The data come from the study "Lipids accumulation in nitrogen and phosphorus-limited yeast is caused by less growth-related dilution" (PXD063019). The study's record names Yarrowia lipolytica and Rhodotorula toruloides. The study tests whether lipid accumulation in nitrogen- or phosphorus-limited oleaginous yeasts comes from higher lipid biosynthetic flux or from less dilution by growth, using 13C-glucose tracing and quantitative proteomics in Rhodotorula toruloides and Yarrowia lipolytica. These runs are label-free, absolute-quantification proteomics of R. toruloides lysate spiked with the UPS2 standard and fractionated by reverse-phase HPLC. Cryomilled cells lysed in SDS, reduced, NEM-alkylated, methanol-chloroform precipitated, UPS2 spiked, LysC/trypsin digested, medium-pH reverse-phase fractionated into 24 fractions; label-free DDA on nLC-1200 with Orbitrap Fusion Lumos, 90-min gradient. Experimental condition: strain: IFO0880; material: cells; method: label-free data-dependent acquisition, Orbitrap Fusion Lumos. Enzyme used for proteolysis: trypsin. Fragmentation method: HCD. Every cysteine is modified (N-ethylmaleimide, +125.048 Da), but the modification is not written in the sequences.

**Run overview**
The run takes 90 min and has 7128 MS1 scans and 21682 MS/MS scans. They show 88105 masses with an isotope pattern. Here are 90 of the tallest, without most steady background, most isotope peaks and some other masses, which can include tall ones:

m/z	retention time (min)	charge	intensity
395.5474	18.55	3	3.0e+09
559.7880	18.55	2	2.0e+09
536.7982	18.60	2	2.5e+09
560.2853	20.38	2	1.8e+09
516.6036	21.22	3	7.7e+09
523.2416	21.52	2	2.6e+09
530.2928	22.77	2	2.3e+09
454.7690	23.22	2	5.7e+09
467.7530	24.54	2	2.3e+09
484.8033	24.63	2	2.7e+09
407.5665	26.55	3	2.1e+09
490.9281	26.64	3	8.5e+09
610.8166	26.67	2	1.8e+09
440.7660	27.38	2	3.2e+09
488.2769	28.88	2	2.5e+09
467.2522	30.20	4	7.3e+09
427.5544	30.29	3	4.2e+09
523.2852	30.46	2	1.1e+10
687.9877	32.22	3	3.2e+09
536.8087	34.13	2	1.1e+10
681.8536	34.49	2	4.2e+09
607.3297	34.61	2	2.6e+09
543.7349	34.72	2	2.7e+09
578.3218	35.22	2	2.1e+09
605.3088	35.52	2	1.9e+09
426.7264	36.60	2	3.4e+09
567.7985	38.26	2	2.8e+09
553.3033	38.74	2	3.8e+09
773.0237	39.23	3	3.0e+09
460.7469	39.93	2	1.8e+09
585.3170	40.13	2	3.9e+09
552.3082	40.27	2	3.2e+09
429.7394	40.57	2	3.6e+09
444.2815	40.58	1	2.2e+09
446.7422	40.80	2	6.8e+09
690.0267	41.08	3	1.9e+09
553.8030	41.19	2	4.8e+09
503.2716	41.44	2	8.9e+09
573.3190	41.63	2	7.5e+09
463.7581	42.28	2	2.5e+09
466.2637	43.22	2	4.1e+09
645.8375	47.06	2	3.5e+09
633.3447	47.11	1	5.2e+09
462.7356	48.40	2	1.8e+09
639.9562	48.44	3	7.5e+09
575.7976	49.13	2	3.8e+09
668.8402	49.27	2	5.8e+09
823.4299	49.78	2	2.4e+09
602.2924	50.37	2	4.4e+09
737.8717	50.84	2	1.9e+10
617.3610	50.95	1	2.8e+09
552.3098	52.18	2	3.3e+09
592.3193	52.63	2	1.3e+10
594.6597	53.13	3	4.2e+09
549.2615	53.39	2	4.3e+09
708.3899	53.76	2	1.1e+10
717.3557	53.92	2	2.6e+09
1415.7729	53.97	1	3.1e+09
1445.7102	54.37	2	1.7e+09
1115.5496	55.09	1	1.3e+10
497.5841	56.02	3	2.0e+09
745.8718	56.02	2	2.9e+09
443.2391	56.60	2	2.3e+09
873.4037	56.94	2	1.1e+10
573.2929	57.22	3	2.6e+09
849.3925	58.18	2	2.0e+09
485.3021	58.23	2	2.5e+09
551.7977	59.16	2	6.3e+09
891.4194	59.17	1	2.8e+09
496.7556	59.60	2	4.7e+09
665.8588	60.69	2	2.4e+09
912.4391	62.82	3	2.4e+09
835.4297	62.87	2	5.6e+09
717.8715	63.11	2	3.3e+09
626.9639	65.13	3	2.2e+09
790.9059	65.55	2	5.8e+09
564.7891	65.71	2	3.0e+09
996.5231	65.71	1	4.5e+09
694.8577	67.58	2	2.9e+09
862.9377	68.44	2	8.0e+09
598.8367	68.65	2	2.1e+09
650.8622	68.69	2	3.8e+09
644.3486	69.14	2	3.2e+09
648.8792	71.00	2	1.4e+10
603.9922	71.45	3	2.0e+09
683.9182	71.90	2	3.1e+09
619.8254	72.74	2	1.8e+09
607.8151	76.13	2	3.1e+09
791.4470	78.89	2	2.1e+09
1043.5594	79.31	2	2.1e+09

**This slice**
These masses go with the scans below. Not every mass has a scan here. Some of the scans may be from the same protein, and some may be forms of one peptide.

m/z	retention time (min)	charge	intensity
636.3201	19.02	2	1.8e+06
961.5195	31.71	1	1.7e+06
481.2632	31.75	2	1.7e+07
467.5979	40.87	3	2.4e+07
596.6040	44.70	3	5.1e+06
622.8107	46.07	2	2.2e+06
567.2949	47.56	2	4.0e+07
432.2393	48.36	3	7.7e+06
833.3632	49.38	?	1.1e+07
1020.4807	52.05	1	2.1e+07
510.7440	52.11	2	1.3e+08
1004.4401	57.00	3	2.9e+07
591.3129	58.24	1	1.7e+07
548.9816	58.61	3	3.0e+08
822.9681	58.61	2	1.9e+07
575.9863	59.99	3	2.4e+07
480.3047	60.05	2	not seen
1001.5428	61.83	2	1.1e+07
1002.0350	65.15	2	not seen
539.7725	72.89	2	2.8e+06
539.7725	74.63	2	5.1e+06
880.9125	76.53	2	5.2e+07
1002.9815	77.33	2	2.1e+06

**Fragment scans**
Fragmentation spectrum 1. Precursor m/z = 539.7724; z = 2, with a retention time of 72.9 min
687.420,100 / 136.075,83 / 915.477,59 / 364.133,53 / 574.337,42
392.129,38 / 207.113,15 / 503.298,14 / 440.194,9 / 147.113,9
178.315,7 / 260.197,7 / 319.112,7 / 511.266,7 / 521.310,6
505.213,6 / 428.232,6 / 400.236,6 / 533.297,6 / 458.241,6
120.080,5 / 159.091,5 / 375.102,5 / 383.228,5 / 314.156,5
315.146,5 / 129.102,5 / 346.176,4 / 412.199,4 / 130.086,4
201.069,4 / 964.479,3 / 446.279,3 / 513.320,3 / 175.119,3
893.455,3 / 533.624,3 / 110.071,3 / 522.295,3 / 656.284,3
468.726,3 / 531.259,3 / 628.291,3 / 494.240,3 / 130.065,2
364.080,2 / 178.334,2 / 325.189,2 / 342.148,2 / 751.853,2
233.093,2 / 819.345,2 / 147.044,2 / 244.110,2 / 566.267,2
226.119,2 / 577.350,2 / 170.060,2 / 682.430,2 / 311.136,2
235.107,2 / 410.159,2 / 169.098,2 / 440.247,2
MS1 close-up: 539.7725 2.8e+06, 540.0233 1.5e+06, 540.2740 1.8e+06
Matched peaks: y1 +K = 147.113, y2 +I = 260.197, y3 +W = 446.279, y4 +G = 503.298, y5 +A = 574.337, y6 +L = 687.420, y7 +C = 915.477, y7^2 = 458.241, b2 +YC = 392.129, b3 +L = 505.213, b6 +AGW = 819.345, y1-18 = 129.102, y1-17 = 130.086, a2 = 364.133, precursor-17^2 = 531.259, int GW = 244.110, int CL-28 = 314.156, int AGW = 315.146, int CL = 342.148, int LAGW = 428.232, Y immonium = 136.075, W immonium = 159.091
Peptide candidates:
1) YCLAGWIK (high)
Source protein: CnHHK4 protein (AAT19DRAFT_11443, A0A2S9ZWT2)

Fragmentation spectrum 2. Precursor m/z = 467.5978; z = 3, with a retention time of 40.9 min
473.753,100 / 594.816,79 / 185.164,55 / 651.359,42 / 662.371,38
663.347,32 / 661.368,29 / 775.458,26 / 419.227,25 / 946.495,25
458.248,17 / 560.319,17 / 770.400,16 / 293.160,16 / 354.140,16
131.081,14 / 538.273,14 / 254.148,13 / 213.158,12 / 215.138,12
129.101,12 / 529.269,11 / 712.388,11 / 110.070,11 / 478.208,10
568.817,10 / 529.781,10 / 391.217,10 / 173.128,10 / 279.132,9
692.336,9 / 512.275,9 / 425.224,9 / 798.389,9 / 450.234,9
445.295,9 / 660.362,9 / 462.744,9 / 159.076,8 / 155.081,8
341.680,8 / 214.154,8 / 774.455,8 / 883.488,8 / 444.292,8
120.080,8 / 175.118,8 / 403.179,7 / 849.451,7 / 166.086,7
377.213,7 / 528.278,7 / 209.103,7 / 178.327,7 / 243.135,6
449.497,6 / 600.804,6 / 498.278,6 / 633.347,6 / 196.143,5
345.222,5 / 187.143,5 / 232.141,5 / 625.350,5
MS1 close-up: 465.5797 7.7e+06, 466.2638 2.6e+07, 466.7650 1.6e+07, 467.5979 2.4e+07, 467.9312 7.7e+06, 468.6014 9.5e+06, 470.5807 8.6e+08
Matched peaks: y1 +F = 166.086, y4 +PGV = 419.227, y6 +RH = 712.388, y7 +H = 849.451, y7^2 = 425.224, y8 +P = 946.495, y8^2 = 473.753, y9^2 +E = 538.273, y10^2 +L = 594.816, y11^2 +I = 651.359, b2 +VI = 213.158, b10^2 = 568.817, y9-18^2 = 529.269, a2 = 185.164, int PG = 155.081, int LE-28 = 215.138, int LE = 243.135, int PGV = 254.148, int PHR = 391.217, int PHRH = 528.278, H immonium = 110.070, F immonium = 120.080
Peptide candidates:
1) VILEPHRHPGVF (high)
Source protein: rRNA 2'-O-methyltransferase fibrillarin (FGENESH: predicted gene_4.175, A0A0K3CCA4)

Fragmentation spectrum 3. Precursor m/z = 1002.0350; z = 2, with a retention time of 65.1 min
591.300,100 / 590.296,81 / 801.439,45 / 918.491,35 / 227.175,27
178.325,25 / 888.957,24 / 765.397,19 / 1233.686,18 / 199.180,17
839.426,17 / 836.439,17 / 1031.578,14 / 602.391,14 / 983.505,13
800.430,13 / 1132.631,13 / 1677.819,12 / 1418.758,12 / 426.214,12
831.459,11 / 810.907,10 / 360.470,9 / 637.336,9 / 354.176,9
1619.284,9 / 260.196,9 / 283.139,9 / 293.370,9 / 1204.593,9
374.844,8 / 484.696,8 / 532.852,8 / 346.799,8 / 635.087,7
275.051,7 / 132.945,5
Matched peaks: y2 +LK = 260.196, y6 = 602.391, y8 +ND = 831.459, y9 +S = 918.491, y10 +I = 1031.578, y11 +T = 1132.631, y12 +T = 1233.686, y14 +GQ = 1418.758, y16^2 +SN[Deamidated] = 810.907, y17 +G = 1677.819, y17^2 = 839.426, y18^2 +V = 888.957, b2 +LI = 227.175, a2 = 199.180
Peptide candidates:
1) LIVGSN[Deamidated]GQTTISNDGATILK (fairly high)
Source protein: T-complex protein 1 subunit eta (RHTO0S_23e01090g, A0A061BGP6)

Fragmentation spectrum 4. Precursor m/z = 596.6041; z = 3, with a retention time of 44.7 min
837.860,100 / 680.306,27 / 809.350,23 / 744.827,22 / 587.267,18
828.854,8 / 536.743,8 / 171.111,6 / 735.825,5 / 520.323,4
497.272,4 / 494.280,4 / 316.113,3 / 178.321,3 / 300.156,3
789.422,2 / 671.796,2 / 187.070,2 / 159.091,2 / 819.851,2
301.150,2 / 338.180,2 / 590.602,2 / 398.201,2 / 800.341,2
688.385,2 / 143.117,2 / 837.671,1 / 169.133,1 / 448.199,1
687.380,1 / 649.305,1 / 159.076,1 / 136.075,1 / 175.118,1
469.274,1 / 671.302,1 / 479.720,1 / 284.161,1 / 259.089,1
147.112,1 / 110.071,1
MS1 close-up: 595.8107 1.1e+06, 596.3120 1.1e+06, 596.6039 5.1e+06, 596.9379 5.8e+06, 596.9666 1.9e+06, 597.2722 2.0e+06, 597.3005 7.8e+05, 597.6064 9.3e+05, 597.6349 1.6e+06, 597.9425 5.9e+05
Matched peaks: y1 +R = 175.118, y2 +Y = 338.180, y3 +R = 494.280, y7^2 = 479.720, y8^2 +N = 536.743, y9^2 +T = 587.267, y10^2 +W = 680.306, y11^2 +E = 744.827, y12^2 +E = 809.350, y13^2 +G = 837.860, b2 +IG = 171.111, b3 +E = 300.156, y5-17 = 649.305, y10-18^2 = 671.302, y10-17^2 = 671.796, y11-18^2 = 735.825, y12-18^2 = 800.341, y13-18^2 = 828.854, a2 = 143.117, precursor-18^3 = 590.602, int GE-28 = 159.076, int GE = 187.070, int GEE = 316.113, Y immonium = 136.075, W immonium = 159.091
Peptide candidates:
1) IGEEWTNYEGDRYR (high)
Source protein: Uncharacterized protein (FGENESH: predicted gene_5.228, A0A0K3CE23)

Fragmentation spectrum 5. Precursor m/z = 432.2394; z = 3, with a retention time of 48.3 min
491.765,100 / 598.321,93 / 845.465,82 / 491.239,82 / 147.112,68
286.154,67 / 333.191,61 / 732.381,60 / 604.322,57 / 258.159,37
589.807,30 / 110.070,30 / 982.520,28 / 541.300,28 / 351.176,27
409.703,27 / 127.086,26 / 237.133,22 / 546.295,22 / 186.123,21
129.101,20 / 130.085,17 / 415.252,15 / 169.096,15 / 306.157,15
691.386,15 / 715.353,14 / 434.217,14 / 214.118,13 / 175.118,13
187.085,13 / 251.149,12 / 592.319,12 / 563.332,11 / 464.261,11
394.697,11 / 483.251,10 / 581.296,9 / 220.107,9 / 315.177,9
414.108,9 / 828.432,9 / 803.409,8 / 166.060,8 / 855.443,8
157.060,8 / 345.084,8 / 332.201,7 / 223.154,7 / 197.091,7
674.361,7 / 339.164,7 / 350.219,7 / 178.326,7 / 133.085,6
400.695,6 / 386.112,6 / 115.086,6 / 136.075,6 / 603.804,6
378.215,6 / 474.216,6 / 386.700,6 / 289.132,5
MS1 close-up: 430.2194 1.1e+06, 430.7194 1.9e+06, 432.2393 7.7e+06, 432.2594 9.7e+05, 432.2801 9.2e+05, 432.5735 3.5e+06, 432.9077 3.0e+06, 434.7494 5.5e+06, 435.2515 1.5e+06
Matched peaks: y1 +R = 175.118, y2 +M = 306.157, y3 +Q = 434.217, y4 +G = 491.239, y5 +L = 604.322, y6 +Q = 732.381, y7 +L = 845.465, y8 +H = 982.520, y8^2 = 491.765, y9^2 +V = 541.300, y10^2 +N = 598.321, b2 +VN = 214.118, b5 +VHL = 563.332, b6 +Q = 691.386, y2-17 = 289.132, y4-17 = 474.216, y6-17 = 715.353, y7-17 = 828.432, y8-17^2 = 483.251, y10-17^2 = 589.807, b2-17 = 197.091, b6-17 = 674.361, a2 = 186.123, int HL-28 = 223.154, int VH = 237.133, int HL = 251.149, int VHL = 350.219, int NVH = 351.176, int NVHL = 464.261, H immonium = 110.070
Peptide candidates:
1) VNVHLQLGQMR (high)
Source protein: CnHHK4 protein (AAT19DRAFT_11443, A0A2S9ZWT2)

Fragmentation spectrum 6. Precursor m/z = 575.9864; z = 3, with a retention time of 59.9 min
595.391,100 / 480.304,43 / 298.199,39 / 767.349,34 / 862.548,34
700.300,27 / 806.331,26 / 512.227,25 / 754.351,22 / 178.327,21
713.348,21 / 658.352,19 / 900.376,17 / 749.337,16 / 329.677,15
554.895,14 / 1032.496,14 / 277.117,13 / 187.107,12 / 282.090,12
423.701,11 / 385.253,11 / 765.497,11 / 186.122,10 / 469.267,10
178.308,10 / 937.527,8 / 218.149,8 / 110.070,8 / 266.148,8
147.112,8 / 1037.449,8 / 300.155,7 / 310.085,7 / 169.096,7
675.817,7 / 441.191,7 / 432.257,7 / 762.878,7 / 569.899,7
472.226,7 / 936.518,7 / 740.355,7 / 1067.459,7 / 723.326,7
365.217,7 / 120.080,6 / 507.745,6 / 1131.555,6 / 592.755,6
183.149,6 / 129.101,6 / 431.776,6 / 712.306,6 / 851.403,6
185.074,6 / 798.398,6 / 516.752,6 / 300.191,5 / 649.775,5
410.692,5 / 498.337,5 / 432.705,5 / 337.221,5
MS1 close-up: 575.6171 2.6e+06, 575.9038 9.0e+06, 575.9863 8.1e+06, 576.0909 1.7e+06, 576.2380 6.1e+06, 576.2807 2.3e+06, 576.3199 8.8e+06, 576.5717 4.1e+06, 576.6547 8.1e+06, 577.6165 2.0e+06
Matched peaks: y3 +LPR = 385.253, y4 +I = 498.337, y5 +P = 595.391, y5^2 = 298.199, y7 +AV = 765.497, y8 +P = 862.548, y8^2 = 431.776, y9^2 +P = 480.304, b4 = 441.191, b5 +A = 512.227, b8 +PGT = 767.349, b9^2 +P = 432.705, b11 +PA = 1032.496, b11^2 = 516.752, b12 +V = 1131.555, b8-18 = 749.337, b9-18^2 = 423.701, b10-18^2 = 472.226, b11-18^2 = 507.745, int AP = 169.096, int PPA = 266.148, int PPAV = 365.217, H immonium = 110.070
Peptide candidates:
1) TAMHAPGTPPAVPILPR (high)
Source protein: CnHHK4 protein (AAT19DRAFT_11443, A0A2S9ZWT2)

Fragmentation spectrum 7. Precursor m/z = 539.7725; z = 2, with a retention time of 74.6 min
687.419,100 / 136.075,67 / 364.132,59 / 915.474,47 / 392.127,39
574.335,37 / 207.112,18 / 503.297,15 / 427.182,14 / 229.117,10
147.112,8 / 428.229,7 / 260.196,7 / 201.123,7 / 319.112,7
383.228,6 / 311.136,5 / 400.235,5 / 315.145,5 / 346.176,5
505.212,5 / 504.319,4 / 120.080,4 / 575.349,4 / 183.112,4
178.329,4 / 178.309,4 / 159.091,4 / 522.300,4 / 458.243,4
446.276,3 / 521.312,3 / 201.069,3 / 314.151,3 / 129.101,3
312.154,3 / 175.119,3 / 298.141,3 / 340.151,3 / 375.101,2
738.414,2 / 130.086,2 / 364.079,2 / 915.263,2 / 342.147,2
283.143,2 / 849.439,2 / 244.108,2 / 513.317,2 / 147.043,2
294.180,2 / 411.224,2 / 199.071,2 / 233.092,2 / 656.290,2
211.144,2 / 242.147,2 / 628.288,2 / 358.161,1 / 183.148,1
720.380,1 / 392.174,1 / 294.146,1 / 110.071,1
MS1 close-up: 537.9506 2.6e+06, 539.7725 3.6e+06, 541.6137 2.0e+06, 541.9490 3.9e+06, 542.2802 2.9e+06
The same precursor as scan 1, but 2 min later. Shared peaks include scan 1's y1, y2, y3, y4, y5, y6, y7 and y7^2.
Matched peaks: y1 +K = 147.112, y2 +I = 260.196, y3 +W = 446.276, y4 +G = 503.297, y5 +A = 574.335, y6 +L = 687.419, y7 +C = 915.474, y7^2 = 458.243, b2 +YC = 392.127, b3 +L = 505.212, y1-18 = 129.101, y1-17 = 130.086, a2 = 364.132, int GW = 244.108, int CL-28 = 314.151, int AGW = 315.145, int CL = 342.147, int LAGW = 428.229, Y immonium = 136.075, W immonium = 159.091
Peptide candidates:
1) YCLAGWIK (high)
Source protein: CnHHK4 protein (AAT19DRAFT_11443, A0A2S9ZWT2)

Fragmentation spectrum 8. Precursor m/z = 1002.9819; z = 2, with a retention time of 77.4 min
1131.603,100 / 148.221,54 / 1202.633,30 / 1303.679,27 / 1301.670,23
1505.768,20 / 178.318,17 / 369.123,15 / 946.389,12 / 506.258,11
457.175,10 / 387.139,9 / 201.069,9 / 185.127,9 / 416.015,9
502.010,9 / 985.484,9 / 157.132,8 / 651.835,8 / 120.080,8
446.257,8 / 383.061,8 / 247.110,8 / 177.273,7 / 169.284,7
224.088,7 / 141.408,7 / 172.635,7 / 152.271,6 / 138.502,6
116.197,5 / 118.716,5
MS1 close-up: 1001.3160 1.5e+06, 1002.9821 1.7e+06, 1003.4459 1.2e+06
Matched peaks: y4 = 446.257, y11 = 1131.603, y12 +A = 1202.633, y13 +T = 1303.679, y15 +DS = 1505.768, b3 +ASC = 387.139, b3-18 = 369.123, int CID = 457.175, F immonium = 120.080
Peptide candidates:
1) ASCIDSTAPAEAVFAAEVK (fairly high)
Source protein: rRNA 2'-O-methyltransferase fibrillarin (FGENESH: predicted gene_4.175, A0A0K3CCA4)

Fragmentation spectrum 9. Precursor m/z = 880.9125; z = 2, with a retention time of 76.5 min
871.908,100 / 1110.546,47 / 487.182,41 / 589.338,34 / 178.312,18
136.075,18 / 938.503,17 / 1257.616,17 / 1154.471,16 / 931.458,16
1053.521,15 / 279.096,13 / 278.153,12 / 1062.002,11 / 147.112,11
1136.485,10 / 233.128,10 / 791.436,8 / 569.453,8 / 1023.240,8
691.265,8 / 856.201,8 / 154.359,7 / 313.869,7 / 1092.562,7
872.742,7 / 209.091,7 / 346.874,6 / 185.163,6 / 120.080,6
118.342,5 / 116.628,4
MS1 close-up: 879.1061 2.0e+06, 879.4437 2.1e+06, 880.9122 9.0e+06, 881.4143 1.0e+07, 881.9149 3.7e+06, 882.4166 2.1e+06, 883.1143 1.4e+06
Matched peaks: y1 +K = 147.112, y2 +M = 278.153, y5 +PTI = 589.338, y7 +TT = 791.436, y8 +F = 938.503, y9 +D = 1053.521, y10 +G = 1110.546, y11 +F = 1257.616, b2-17 = 209.091, b4-17 = 487.182, b6-17 = 691.265, b10-18 = 1154.471, precursor-18^2 = 871.908, int YD = 279.096, F immonium = 120.080, Y immonium = 136.075
Peptide candidates:
1) QPYDFGDFTTPTIMK (high)
Source protein: Mitochondrial ribosomal subunit protein-domain containing protein (FGENESH: predicted gene_7.317, A0A0K3CLH9)

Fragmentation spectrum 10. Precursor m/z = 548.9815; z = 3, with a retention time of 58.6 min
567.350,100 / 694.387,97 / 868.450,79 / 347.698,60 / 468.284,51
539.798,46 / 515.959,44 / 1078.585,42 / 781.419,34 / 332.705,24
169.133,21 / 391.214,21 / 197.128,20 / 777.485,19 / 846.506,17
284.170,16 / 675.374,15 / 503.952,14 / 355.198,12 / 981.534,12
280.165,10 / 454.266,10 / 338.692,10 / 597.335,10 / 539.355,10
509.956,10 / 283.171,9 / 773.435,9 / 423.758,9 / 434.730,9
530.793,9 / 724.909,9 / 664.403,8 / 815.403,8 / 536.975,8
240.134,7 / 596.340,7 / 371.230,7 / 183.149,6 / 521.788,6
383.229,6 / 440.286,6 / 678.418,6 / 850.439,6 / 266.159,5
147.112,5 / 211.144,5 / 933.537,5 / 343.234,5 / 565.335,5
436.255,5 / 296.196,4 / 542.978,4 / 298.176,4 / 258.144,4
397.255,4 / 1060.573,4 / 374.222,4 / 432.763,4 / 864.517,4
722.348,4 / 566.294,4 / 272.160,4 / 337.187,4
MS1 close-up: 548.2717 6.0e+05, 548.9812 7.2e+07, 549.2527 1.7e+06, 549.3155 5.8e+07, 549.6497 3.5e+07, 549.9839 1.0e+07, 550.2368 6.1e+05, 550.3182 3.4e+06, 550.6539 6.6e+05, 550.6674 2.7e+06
Matched peaks: y1 +K = 147.112, y2 +H = 284.170, y3 +L = 397.255, y5 +EA = 597.335, y6 +P = 694.387, y6^2 = 347.698, y7 +S = 781.419, y7^2 = 391.214, y8 +S = 868.450, y8^2 = 434.730, y9 +L = 981.534, y10 +P = 1078.585, y10^2 = 539.798, y11^2 +L = 596.340, y13^2 +SA = 675.374, y14^2 +V = 724.909, y15^2 +P = 773.435, y15^3 = 515.959, b2 +VP = 197.128, b3 +V = 296.196, b4 +S = 383.229, b5 +A = 454.266, b6 +L = 567.350, b7 +P = 664.403, b8 +L = 777.485, b9 +S = 864.517, y2-18 = 266.159, y6-18^2 = 338.692, y8-18 = 850.439, y10-18 = 1060.573, y10-18^2 = 530.793, b5-18 = 436.255, b9-18 = 846.506, b10-18 = 933.537, a2 = 169.133, a6 = 539.355, precursor-18^3 = 542.978, int LP-28 = 183.149, int LP = 211.144, int VSA-18 = 240.134, int VSA = 258.144, int SAL = 272.160, int PLS-18 = 280.165, int PLS = 298.176, int PVSA = 355.198, int VSAL = 371.230, int PVSAL = 468.284, int PVSALP = 565.335
Peptide candidates:
1) VPVSALPLSSPEALHK (high)
Source protein: Mitochondrial ribosomal subunit protein-domain containing protein (FGENESH: predicted gene_7.317, A0A0K3CLH9)

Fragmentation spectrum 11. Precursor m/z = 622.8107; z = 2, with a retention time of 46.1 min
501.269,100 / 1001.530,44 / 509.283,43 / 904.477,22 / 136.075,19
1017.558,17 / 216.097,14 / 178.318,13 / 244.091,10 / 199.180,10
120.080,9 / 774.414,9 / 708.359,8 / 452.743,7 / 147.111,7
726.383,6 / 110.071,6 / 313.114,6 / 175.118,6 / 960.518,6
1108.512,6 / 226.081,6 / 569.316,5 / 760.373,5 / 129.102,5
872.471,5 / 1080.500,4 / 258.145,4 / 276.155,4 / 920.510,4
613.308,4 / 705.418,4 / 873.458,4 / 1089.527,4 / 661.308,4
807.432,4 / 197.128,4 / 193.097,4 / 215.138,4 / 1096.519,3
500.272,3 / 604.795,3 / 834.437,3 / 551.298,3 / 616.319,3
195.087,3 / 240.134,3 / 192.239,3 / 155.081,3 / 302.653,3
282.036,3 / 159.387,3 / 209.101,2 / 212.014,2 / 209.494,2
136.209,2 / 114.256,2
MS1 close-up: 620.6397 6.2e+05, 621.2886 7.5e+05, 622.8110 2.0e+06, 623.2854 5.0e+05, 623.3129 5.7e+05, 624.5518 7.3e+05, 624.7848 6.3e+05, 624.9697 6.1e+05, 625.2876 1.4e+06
Matched peaks: y1 +K = 147.111, y2 +E = 276.155, y6 = 708.359, y7 +V = 807.432, y8 +P = 904.477, y8^2 = 452.743, y9 +P = 1001.530, y9^2 = 501.269, b2 +NE = 244.091, y1-18 = 129.102, y2-18 = 258.145, b2-18 = 226.081, b10-18 = 1080.500, a2 = 216.097, int PV = 197.128, F immonium = 120.080
Peptide candidates:
1) NEPPVGFVEEK (high)
Source protein: CnHHK4 protein (AAT19DRAFT_11443, A0A2S9ZWT2)

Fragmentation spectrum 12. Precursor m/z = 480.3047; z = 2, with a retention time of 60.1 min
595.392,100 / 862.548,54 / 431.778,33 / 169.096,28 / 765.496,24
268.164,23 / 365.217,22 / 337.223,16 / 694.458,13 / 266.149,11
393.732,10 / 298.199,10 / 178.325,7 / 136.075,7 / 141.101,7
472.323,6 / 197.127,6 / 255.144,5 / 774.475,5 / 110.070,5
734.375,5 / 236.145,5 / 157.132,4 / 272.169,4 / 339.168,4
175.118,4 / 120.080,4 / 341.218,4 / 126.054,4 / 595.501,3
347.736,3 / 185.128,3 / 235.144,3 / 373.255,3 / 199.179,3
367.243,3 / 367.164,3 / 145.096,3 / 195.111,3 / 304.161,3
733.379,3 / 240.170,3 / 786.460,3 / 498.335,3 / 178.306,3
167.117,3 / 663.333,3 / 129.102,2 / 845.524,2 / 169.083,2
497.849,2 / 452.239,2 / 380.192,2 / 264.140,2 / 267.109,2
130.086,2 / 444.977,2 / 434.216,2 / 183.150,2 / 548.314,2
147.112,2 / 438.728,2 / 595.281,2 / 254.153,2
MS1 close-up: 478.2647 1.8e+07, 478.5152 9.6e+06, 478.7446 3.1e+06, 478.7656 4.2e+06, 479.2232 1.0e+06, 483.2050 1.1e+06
Relative to scan 6, the neutral mass is about 766.34 Da lighter. The peaks in common include scan 6's y4, y5, y5^2, y7, y8 and y8^2. Moved by the same mass: scan 6's b11 to 266.149 (b3 here), b12 to 365.217 (b4 here).
Matched peaks: y1 +R = 175.118, y2 +P = 272.169, y4 +IL = 498.335, y5 +P = 595.392, y5^2 = 298.199, y6 +V = 694.458, y6^2 = 347.736, y7 +A = 765.496, y8 +P = 862.548, y8^2 = 431.778, b2 +PP = 195.111, b3 +A = 266.149, b4 +V = 365.217, y2-17 = 255.144, y3-18 = 367.243, y8-17 = 845.524, a2 = 167.117, a4 = 337.223, int PA-28 = 141.101, int PA = 169.096, int VP = 197.127, int PAV = 268.164
Peptide candidates:
1) PPAVPILPR (high)
Source protein: CnHHK4 protein (AAT19DRAFT_11443, A0A2S9ZWT2)

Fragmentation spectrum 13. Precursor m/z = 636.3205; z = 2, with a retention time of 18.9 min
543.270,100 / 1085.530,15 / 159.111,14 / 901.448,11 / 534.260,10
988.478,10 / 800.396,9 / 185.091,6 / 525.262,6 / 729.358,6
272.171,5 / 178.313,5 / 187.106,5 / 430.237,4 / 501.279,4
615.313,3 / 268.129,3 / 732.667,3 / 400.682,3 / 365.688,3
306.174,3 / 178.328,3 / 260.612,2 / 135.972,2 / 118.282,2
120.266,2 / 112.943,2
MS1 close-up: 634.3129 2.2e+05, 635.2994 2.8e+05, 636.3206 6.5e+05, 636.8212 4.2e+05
Matched peaks: y2 +PR = 272.171, y4 +GT = 430.237, y5 +A = 501.279, y6 +N = 615.313, y7 +N = 729.358, y8 +A = 800.396, y9 +T = 901.448, y10 +S = 988.478, y11 +P = 1085.530, b2 +SV = 187.106, b6 = 543.270, y11-18^2 = 534.260, b6-18 = 525.262, a2 = 159.111, int PS = 185.091
Peptide candidates:
1) SVPSTANNAGTPR (high)
Source protein: Uncharacterized protein (FGENESH: predicted gene_5.228, A0A0K3CE23)

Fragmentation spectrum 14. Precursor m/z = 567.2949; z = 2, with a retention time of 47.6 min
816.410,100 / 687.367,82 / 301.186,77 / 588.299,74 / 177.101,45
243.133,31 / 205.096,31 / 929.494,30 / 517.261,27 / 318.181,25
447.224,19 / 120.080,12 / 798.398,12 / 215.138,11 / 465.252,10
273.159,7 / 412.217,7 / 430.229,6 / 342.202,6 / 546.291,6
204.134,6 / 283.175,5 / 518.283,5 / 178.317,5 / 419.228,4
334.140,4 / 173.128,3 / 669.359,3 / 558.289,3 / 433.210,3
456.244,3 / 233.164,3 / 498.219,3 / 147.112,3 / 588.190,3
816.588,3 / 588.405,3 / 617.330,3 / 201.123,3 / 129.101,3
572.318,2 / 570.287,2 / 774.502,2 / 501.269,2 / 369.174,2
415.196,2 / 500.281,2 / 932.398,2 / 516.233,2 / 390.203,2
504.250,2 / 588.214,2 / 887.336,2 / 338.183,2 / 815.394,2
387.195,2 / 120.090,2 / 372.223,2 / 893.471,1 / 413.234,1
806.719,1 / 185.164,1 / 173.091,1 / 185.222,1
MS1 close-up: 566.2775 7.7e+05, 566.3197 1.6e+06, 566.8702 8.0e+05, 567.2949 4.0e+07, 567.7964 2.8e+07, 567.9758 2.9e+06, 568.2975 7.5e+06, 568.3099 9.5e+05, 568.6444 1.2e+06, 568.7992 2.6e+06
Matched peaks: y1 +K = 147.112, y2 +G = 204.134, y3 +P = 301.186, y4 +E = 430.229, y5 +S = 517.261, y6 +A = 588.299, y7 +V = 687.367, y8 +E = 816.410, y9 +I = 929.494, y9^2 = 465.252, b2 +GF = 205.096, b3 +I = 318.181, b4 +E = 447.224, b5 +V = 546.291, b6 +A = 617.330, y1-18 = 129.101, y3-18 = 283.175, y4-18 = 412.217, y6-18 = 570.287, y7-18 = 669.359, y8-18 = 798.398, y9-18^2 = 456.244, b8-18 = 815.394, a2 = 177.101, a4 = 419.228, precursor-18^2 = 558.289, int IE-28 = 215.138, int IE = 243.133, int IEV = 342.202, int FIE = 390.203, F immonium = 120.080
Peptide candidates:
1) GFIEVASEPGK (high)
Source protein: CnHHK4 protein (AAT19DRAFT_11443, A0A2S9ZWT2)

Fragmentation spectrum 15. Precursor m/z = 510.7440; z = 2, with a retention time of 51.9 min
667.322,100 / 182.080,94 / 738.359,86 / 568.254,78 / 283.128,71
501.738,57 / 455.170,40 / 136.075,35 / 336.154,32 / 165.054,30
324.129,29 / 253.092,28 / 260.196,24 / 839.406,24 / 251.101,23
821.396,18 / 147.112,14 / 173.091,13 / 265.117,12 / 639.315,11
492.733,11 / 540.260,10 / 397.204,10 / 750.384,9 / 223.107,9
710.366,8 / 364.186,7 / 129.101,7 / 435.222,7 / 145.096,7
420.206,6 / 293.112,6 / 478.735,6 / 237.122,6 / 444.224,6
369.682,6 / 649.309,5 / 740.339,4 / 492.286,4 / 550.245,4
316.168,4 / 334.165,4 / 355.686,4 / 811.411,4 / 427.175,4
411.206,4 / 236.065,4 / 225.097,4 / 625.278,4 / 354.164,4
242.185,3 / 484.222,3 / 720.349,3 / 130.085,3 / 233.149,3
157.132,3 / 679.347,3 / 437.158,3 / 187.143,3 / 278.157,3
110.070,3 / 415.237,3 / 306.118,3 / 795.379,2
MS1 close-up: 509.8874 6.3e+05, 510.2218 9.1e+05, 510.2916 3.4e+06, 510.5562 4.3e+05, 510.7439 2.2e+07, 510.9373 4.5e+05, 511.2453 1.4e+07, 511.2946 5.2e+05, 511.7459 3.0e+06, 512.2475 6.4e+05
Matched peaks: y1 +Y = 182.080, y2 +T = 283.128, y3 +A = 354.164, b2 +DH = 253.092, b3 +A = 324.129, b4 +M = 455.170, b5 +L = 568.254, b6 +V = 667.322, b6^2 = 334.165, b7 +A = 738.359, b7^2 = 369.682, b8 +T = 839.406, b8^2 = 420.206, y2-18 = 265.117, y3-18 = 336.154, y4-18 = 435.222, y6-18 = 679.347, y7-18 = 750.384, y8-18^2 = 444.224, b3-18 = 306.118, b4-18 = 437.158, b5-18 = 550.245, b6-18 = 649.309, b7-18 = 720.349, b8-18 = 821.396, a2 = 225.097, a4 = 427.175, a5 = 540.260, a7 = 710.366, a8 = 811.411, precursor-18^2 = 501.738, int AT-28 = 145.096, int AT = 173.091, int AML = 316.168, int AMLV = 415.237, H immonium = 110.070, Y immonium = 136.075
Peptide candidates:
1) DHAMLVATY (high)
Source protein: rRNA 2'-O-methyltransferase fibrillarin (FGENESH: predicted gene_4.175, A0A0K3CCA4)

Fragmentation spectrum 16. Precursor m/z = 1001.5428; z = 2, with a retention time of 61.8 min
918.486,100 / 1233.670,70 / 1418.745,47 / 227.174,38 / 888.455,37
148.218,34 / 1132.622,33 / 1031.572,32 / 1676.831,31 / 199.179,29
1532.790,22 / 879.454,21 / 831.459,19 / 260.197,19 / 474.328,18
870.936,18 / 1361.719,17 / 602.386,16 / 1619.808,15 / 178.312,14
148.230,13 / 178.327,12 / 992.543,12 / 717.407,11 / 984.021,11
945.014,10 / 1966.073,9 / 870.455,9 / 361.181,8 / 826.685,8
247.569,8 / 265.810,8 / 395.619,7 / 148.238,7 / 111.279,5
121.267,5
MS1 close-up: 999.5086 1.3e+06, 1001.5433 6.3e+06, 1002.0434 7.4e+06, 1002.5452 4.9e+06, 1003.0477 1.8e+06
Against scan 3, this peptide measures about 0.98 Da lighter. Recurring here: that scan's y2, y6, y8, y9, y10, y11, y12 and y14. Moved by the same mass, divided by the ion's charge: that scan's y17 to 1676.831, y18^2 to 888.455.
Matched peaks: y2 +LK = 260.197, y4 +TI = 474.328, y6 +GA = 602.386, y7 +D = 717.407, y8 +N = 831.459, y9 +S = 918.486, y10 +I = 1031.572, y11 +T = 1132.622, y12 +T = 1233.670, y13 +Q = 1361.719, y14 +G = 1418.745, y15 +N = 1532.790, y16 +S = 1619.808, y17 +G = 1676.831, y18^2 +V = 888.455, y19^2 +I = 945.014, b2 +LI = 227.174, b9 = 870.455, y18-18^2 = 879.454, a2 = 199.179, precursor-18^2 = 992.543
Peptide candidates:
1) LIVGSNGQTTISNDGATILK (high)
Source protein: T-complex protein 1 subunit eta (RHTO0S_23e01090g, A0A061BGP6)

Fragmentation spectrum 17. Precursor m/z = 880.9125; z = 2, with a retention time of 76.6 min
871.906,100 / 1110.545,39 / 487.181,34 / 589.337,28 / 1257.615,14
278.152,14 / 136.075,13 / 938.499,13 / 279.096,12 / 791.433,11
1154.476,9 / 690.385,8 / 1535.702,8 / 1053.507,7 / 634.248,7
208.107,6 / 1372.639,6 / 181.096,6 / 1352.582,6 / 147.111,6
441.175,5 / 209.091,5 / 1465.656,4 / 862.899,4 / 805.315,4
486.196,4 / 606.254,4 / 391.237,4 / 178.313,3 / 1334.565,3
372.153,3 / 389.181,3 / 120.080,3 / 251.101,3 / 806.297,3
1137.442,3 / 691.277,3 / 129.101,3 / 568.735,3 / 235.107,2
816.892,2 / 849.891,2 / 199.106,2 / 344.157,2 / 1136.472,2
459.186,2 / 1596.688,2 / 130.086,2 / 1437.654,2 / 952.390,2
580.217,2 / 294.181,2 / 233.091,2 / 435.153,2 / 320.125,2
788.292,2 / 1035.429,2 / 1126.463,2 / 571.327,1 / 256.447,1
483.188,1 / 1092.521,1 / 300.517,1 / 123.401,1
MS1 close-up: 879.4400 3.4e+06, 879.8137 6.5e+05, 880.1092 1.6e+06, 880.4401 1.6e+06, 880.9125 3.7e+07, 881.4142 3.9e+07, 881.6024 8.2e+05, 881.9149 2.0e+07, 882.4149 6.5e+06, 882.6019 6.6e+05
Same precursor as scan 9 and at about the same time. Shared peaks include that scan's y1, y2, y5, y7, y8, y10 and y11.
Matched peaks: y1 +K = 147.111, y2 +M = 278.152, y3 +I = 391.237, y5 +PT = 589.337, y6 +T = 690.385, y7 +T = 791.433, y8 +F = 938.499, y10 +GD = 1110.545, y11 +F = 1257.615, y12 +D = 1372.639, y13 +Y = 1535.702, y14^2 +P = 816.892, b3 +QPY = 389.181, y1-18 = 129.101, y1-17 = 130.086, y5-18 = 571.327, b2-18 = 208.107, b2-17 = 209.091, b3-17 = 372.153, b4-18 = 486.196, b4-17 = 487.181, b5-17 = 634.248, b6-17 = 691.277, b7-18 = 805.315, b7-17 = 806.297, b8-18 = 952.390, b10-18 = 1154.476, b12-18 = 1352.582, b13-18 = 1465.656, b14-18 = 1596.688, precursor-18^2 = 871.906, int TP-18 = 181.096, int TP = 199.106, int YD-28 = 251.101, int YD = 279.096, int DFG = 320.125, int DFGD = 435.153, int YDFG = 483.188, F immonium = 120.080, Y immonium = 136.075
Peptide candidates:
1) QPYDFGDFTTPTIMK (high)
Source protein: Mitochondrial ribosomal subunit protein-domain containing protein (FGENESH: predicted gene_7.317, A0A0K3CLH9)

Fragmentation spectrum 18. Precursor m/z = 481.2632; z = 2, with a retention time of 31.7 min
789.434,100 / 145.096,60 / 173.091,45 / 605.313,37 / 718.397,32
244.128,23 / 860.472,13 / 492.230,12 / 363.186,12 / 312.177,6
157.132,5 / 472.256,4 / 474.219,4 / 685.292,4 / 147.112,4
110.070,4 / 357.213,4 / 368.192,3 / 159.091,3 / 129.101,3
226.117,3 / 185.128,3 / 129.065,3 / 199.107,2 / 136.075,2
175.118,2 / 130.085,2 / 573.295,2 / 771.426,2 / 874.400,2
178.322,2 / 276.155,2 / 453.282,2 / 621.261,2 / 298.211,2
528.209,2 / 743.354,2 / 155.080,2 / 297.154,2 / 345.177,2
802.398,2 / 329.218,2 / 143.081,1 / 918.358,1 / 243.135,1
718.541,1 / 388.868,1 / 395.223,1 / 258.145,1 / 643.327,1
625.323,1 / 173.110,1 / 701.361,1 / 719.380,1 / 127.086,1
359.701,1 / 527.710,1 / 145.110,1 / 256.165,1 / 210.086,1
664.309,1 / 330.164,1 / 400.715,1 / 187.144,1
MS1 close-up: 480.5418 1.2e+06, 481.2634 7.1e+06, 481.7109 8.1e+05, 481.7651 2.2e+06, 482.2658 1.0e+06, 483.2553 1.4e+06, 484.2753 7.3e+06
Matched peaks: y1 +K = 147.112, y2 +E = 276.155, y3 +S = 363.186, y4 +E = 492.230, y5 +L = 605.313, y6 +L = 718.397, y6^2 = 359.701, y7 +A = 789.434, y7^2 = 395.223, y8 +A = 860.472, b2 +TA = 173.091, b3 +A = 244.128, b4 +L = 357.213, y1-18 = 129.101, y1-17 = 130.085, y2-18 = 258.145, y3-18 = 345.177, y4-18 = 474.219, y7-18 = 771.426, b2-18 = 155.080, b3-18 = 226.117, a2 = 145.096, a4 = 329.218, precursor-18^2 = 472.256, int AA = 143.081, int AL-28 = 157.132, int AL = 185.128, int LE = 243.135, int AAL = 256.165, int ALL = 298.211, int LES = 330.164
Peptide candidates:
1) TAALLESEK (high)
Source protein: CnHHK4 protein (AAT19DRAFT_11443, A0A2S9ZWT2)

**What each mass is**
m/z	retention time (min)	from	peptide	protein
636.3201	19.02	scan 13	SVPSTANNAGTPR	Uncharacterized protein (A0A0K3CE23)
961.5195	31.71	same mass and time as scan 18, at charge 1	TAALLESEK	CnHHK4 protein (A0A2S9ZWT2)
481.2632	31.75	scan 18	TAALLESEK	CnHHK4 protein (A0A2S9ZWT2)
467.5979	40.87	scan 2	VILEPHRHPGVF	rRNA 2'-O-methyltransferase fibrillarin (A0A0K3CCA4)
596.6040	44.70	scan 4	IGEEWTNYEGDRYR	Uncharacterized protein (A0A0K3CE23)
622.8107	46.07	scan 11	NEPPVGFVEEK	CnHHK4 protein (A0A2S9ZWT2)
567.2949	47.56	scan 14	GFIEVASEPGK	CnHHK4 protein (A0A2S9ZWT2)
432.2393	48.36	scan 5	VNVHLQLGQMR	CnHHK4 protein (A0A2S9ZWT2)
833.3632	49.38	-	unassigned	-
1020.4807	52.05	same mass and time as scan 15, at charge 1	DHAMLVATY	rRNA 2'-O-methyltransferase fibrillarin (A0A0K3CCA4)
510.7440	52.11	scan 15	DHAMLVATY	rRNA 2'-O-methyltransferase fibrillarin (A0A0K3CCA4)
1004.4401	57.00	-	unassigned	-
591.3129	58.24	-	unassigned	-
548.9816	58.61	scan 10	VPVSALPLSSPEALHK	Mitochondrial ribosomal subunit protein-domain containing protein (A0A0K3CLH9)
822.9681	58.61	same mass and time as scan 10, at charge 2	VPVSALPLSSPEALHK	Mitochondrial ribosomal subunit protein-domain containing protein (A0A0K3CLH9)
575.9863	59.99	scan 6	TAMHAPGTPPAVPILPR	CnHHK4 protein (A0A2S9ZWT2)
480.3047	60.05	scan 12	PPAVPILPR	CnHHK4 protein (A0A2S9ZWT2)
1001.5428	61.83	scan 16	LIVGSNGQTTISNDGATILK	T-complex protein 1 subunit eta (A0A061BGP6)
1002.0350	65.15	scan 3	LIVGSN[Deamidated]GQTTISNDGATILK	T-complex protein 1 subunit eta (A0A061BGP6)
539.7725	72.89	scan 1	YCLAGWIK	CnHHK4 protein (A0A2S9ZWT2)
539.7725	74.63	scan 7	YCLAGWIK	CnHHK4 protein (A0A2S9ZWT2)
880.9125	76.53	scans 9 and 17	QPYDFGDFTTPTIMK	Mitochondrial ribosomal subunit protein-domain containing protein (A0A0K3CLH9)
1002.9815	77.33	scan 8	ASCIDSTAPAEAVFAAEVK	rRNA 2'-O-methyltransferase fibrillarin (A0A0K3CCA4)

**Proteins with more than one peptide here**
- Scans 1, 5, 6, 7, 11, 12, 14 and 18: 7 peptides of CnHHK4 protein (AAT19DRAFT_11443, A0A2S9ZWT2). These scans cover residues 464-480, 812-822, 1606-1613, 1900-1910, 1921-1929 and 2325-2335 of its 2546 residues.
- Scans 2, 8 and 15: 3 peptides of rRNA 2'-O-methyltransferase fibrillarin (FGENESH: predicted gene_4.175, A0A0K3CCA4). These scans cover residues 95-106, 282-300 and 321-329 of its 335 residues.
- Scans 4 and 13: 2 peptides of Uncharacterized protein (FGENESH: predicted gene_5.228, A0A0K3CE23). These scans cover residues 71-83 and 477-490 of its 1247 residues.
- Scans 9, 10 and 17: 2 peptides of Mitochondrial ribosomal subunit protein-domain containing protein (FGENESH: predicted gene_7.317, A0A0K3CLH9). These scans cover residues 50-64 and 123-138 of its 268 residues.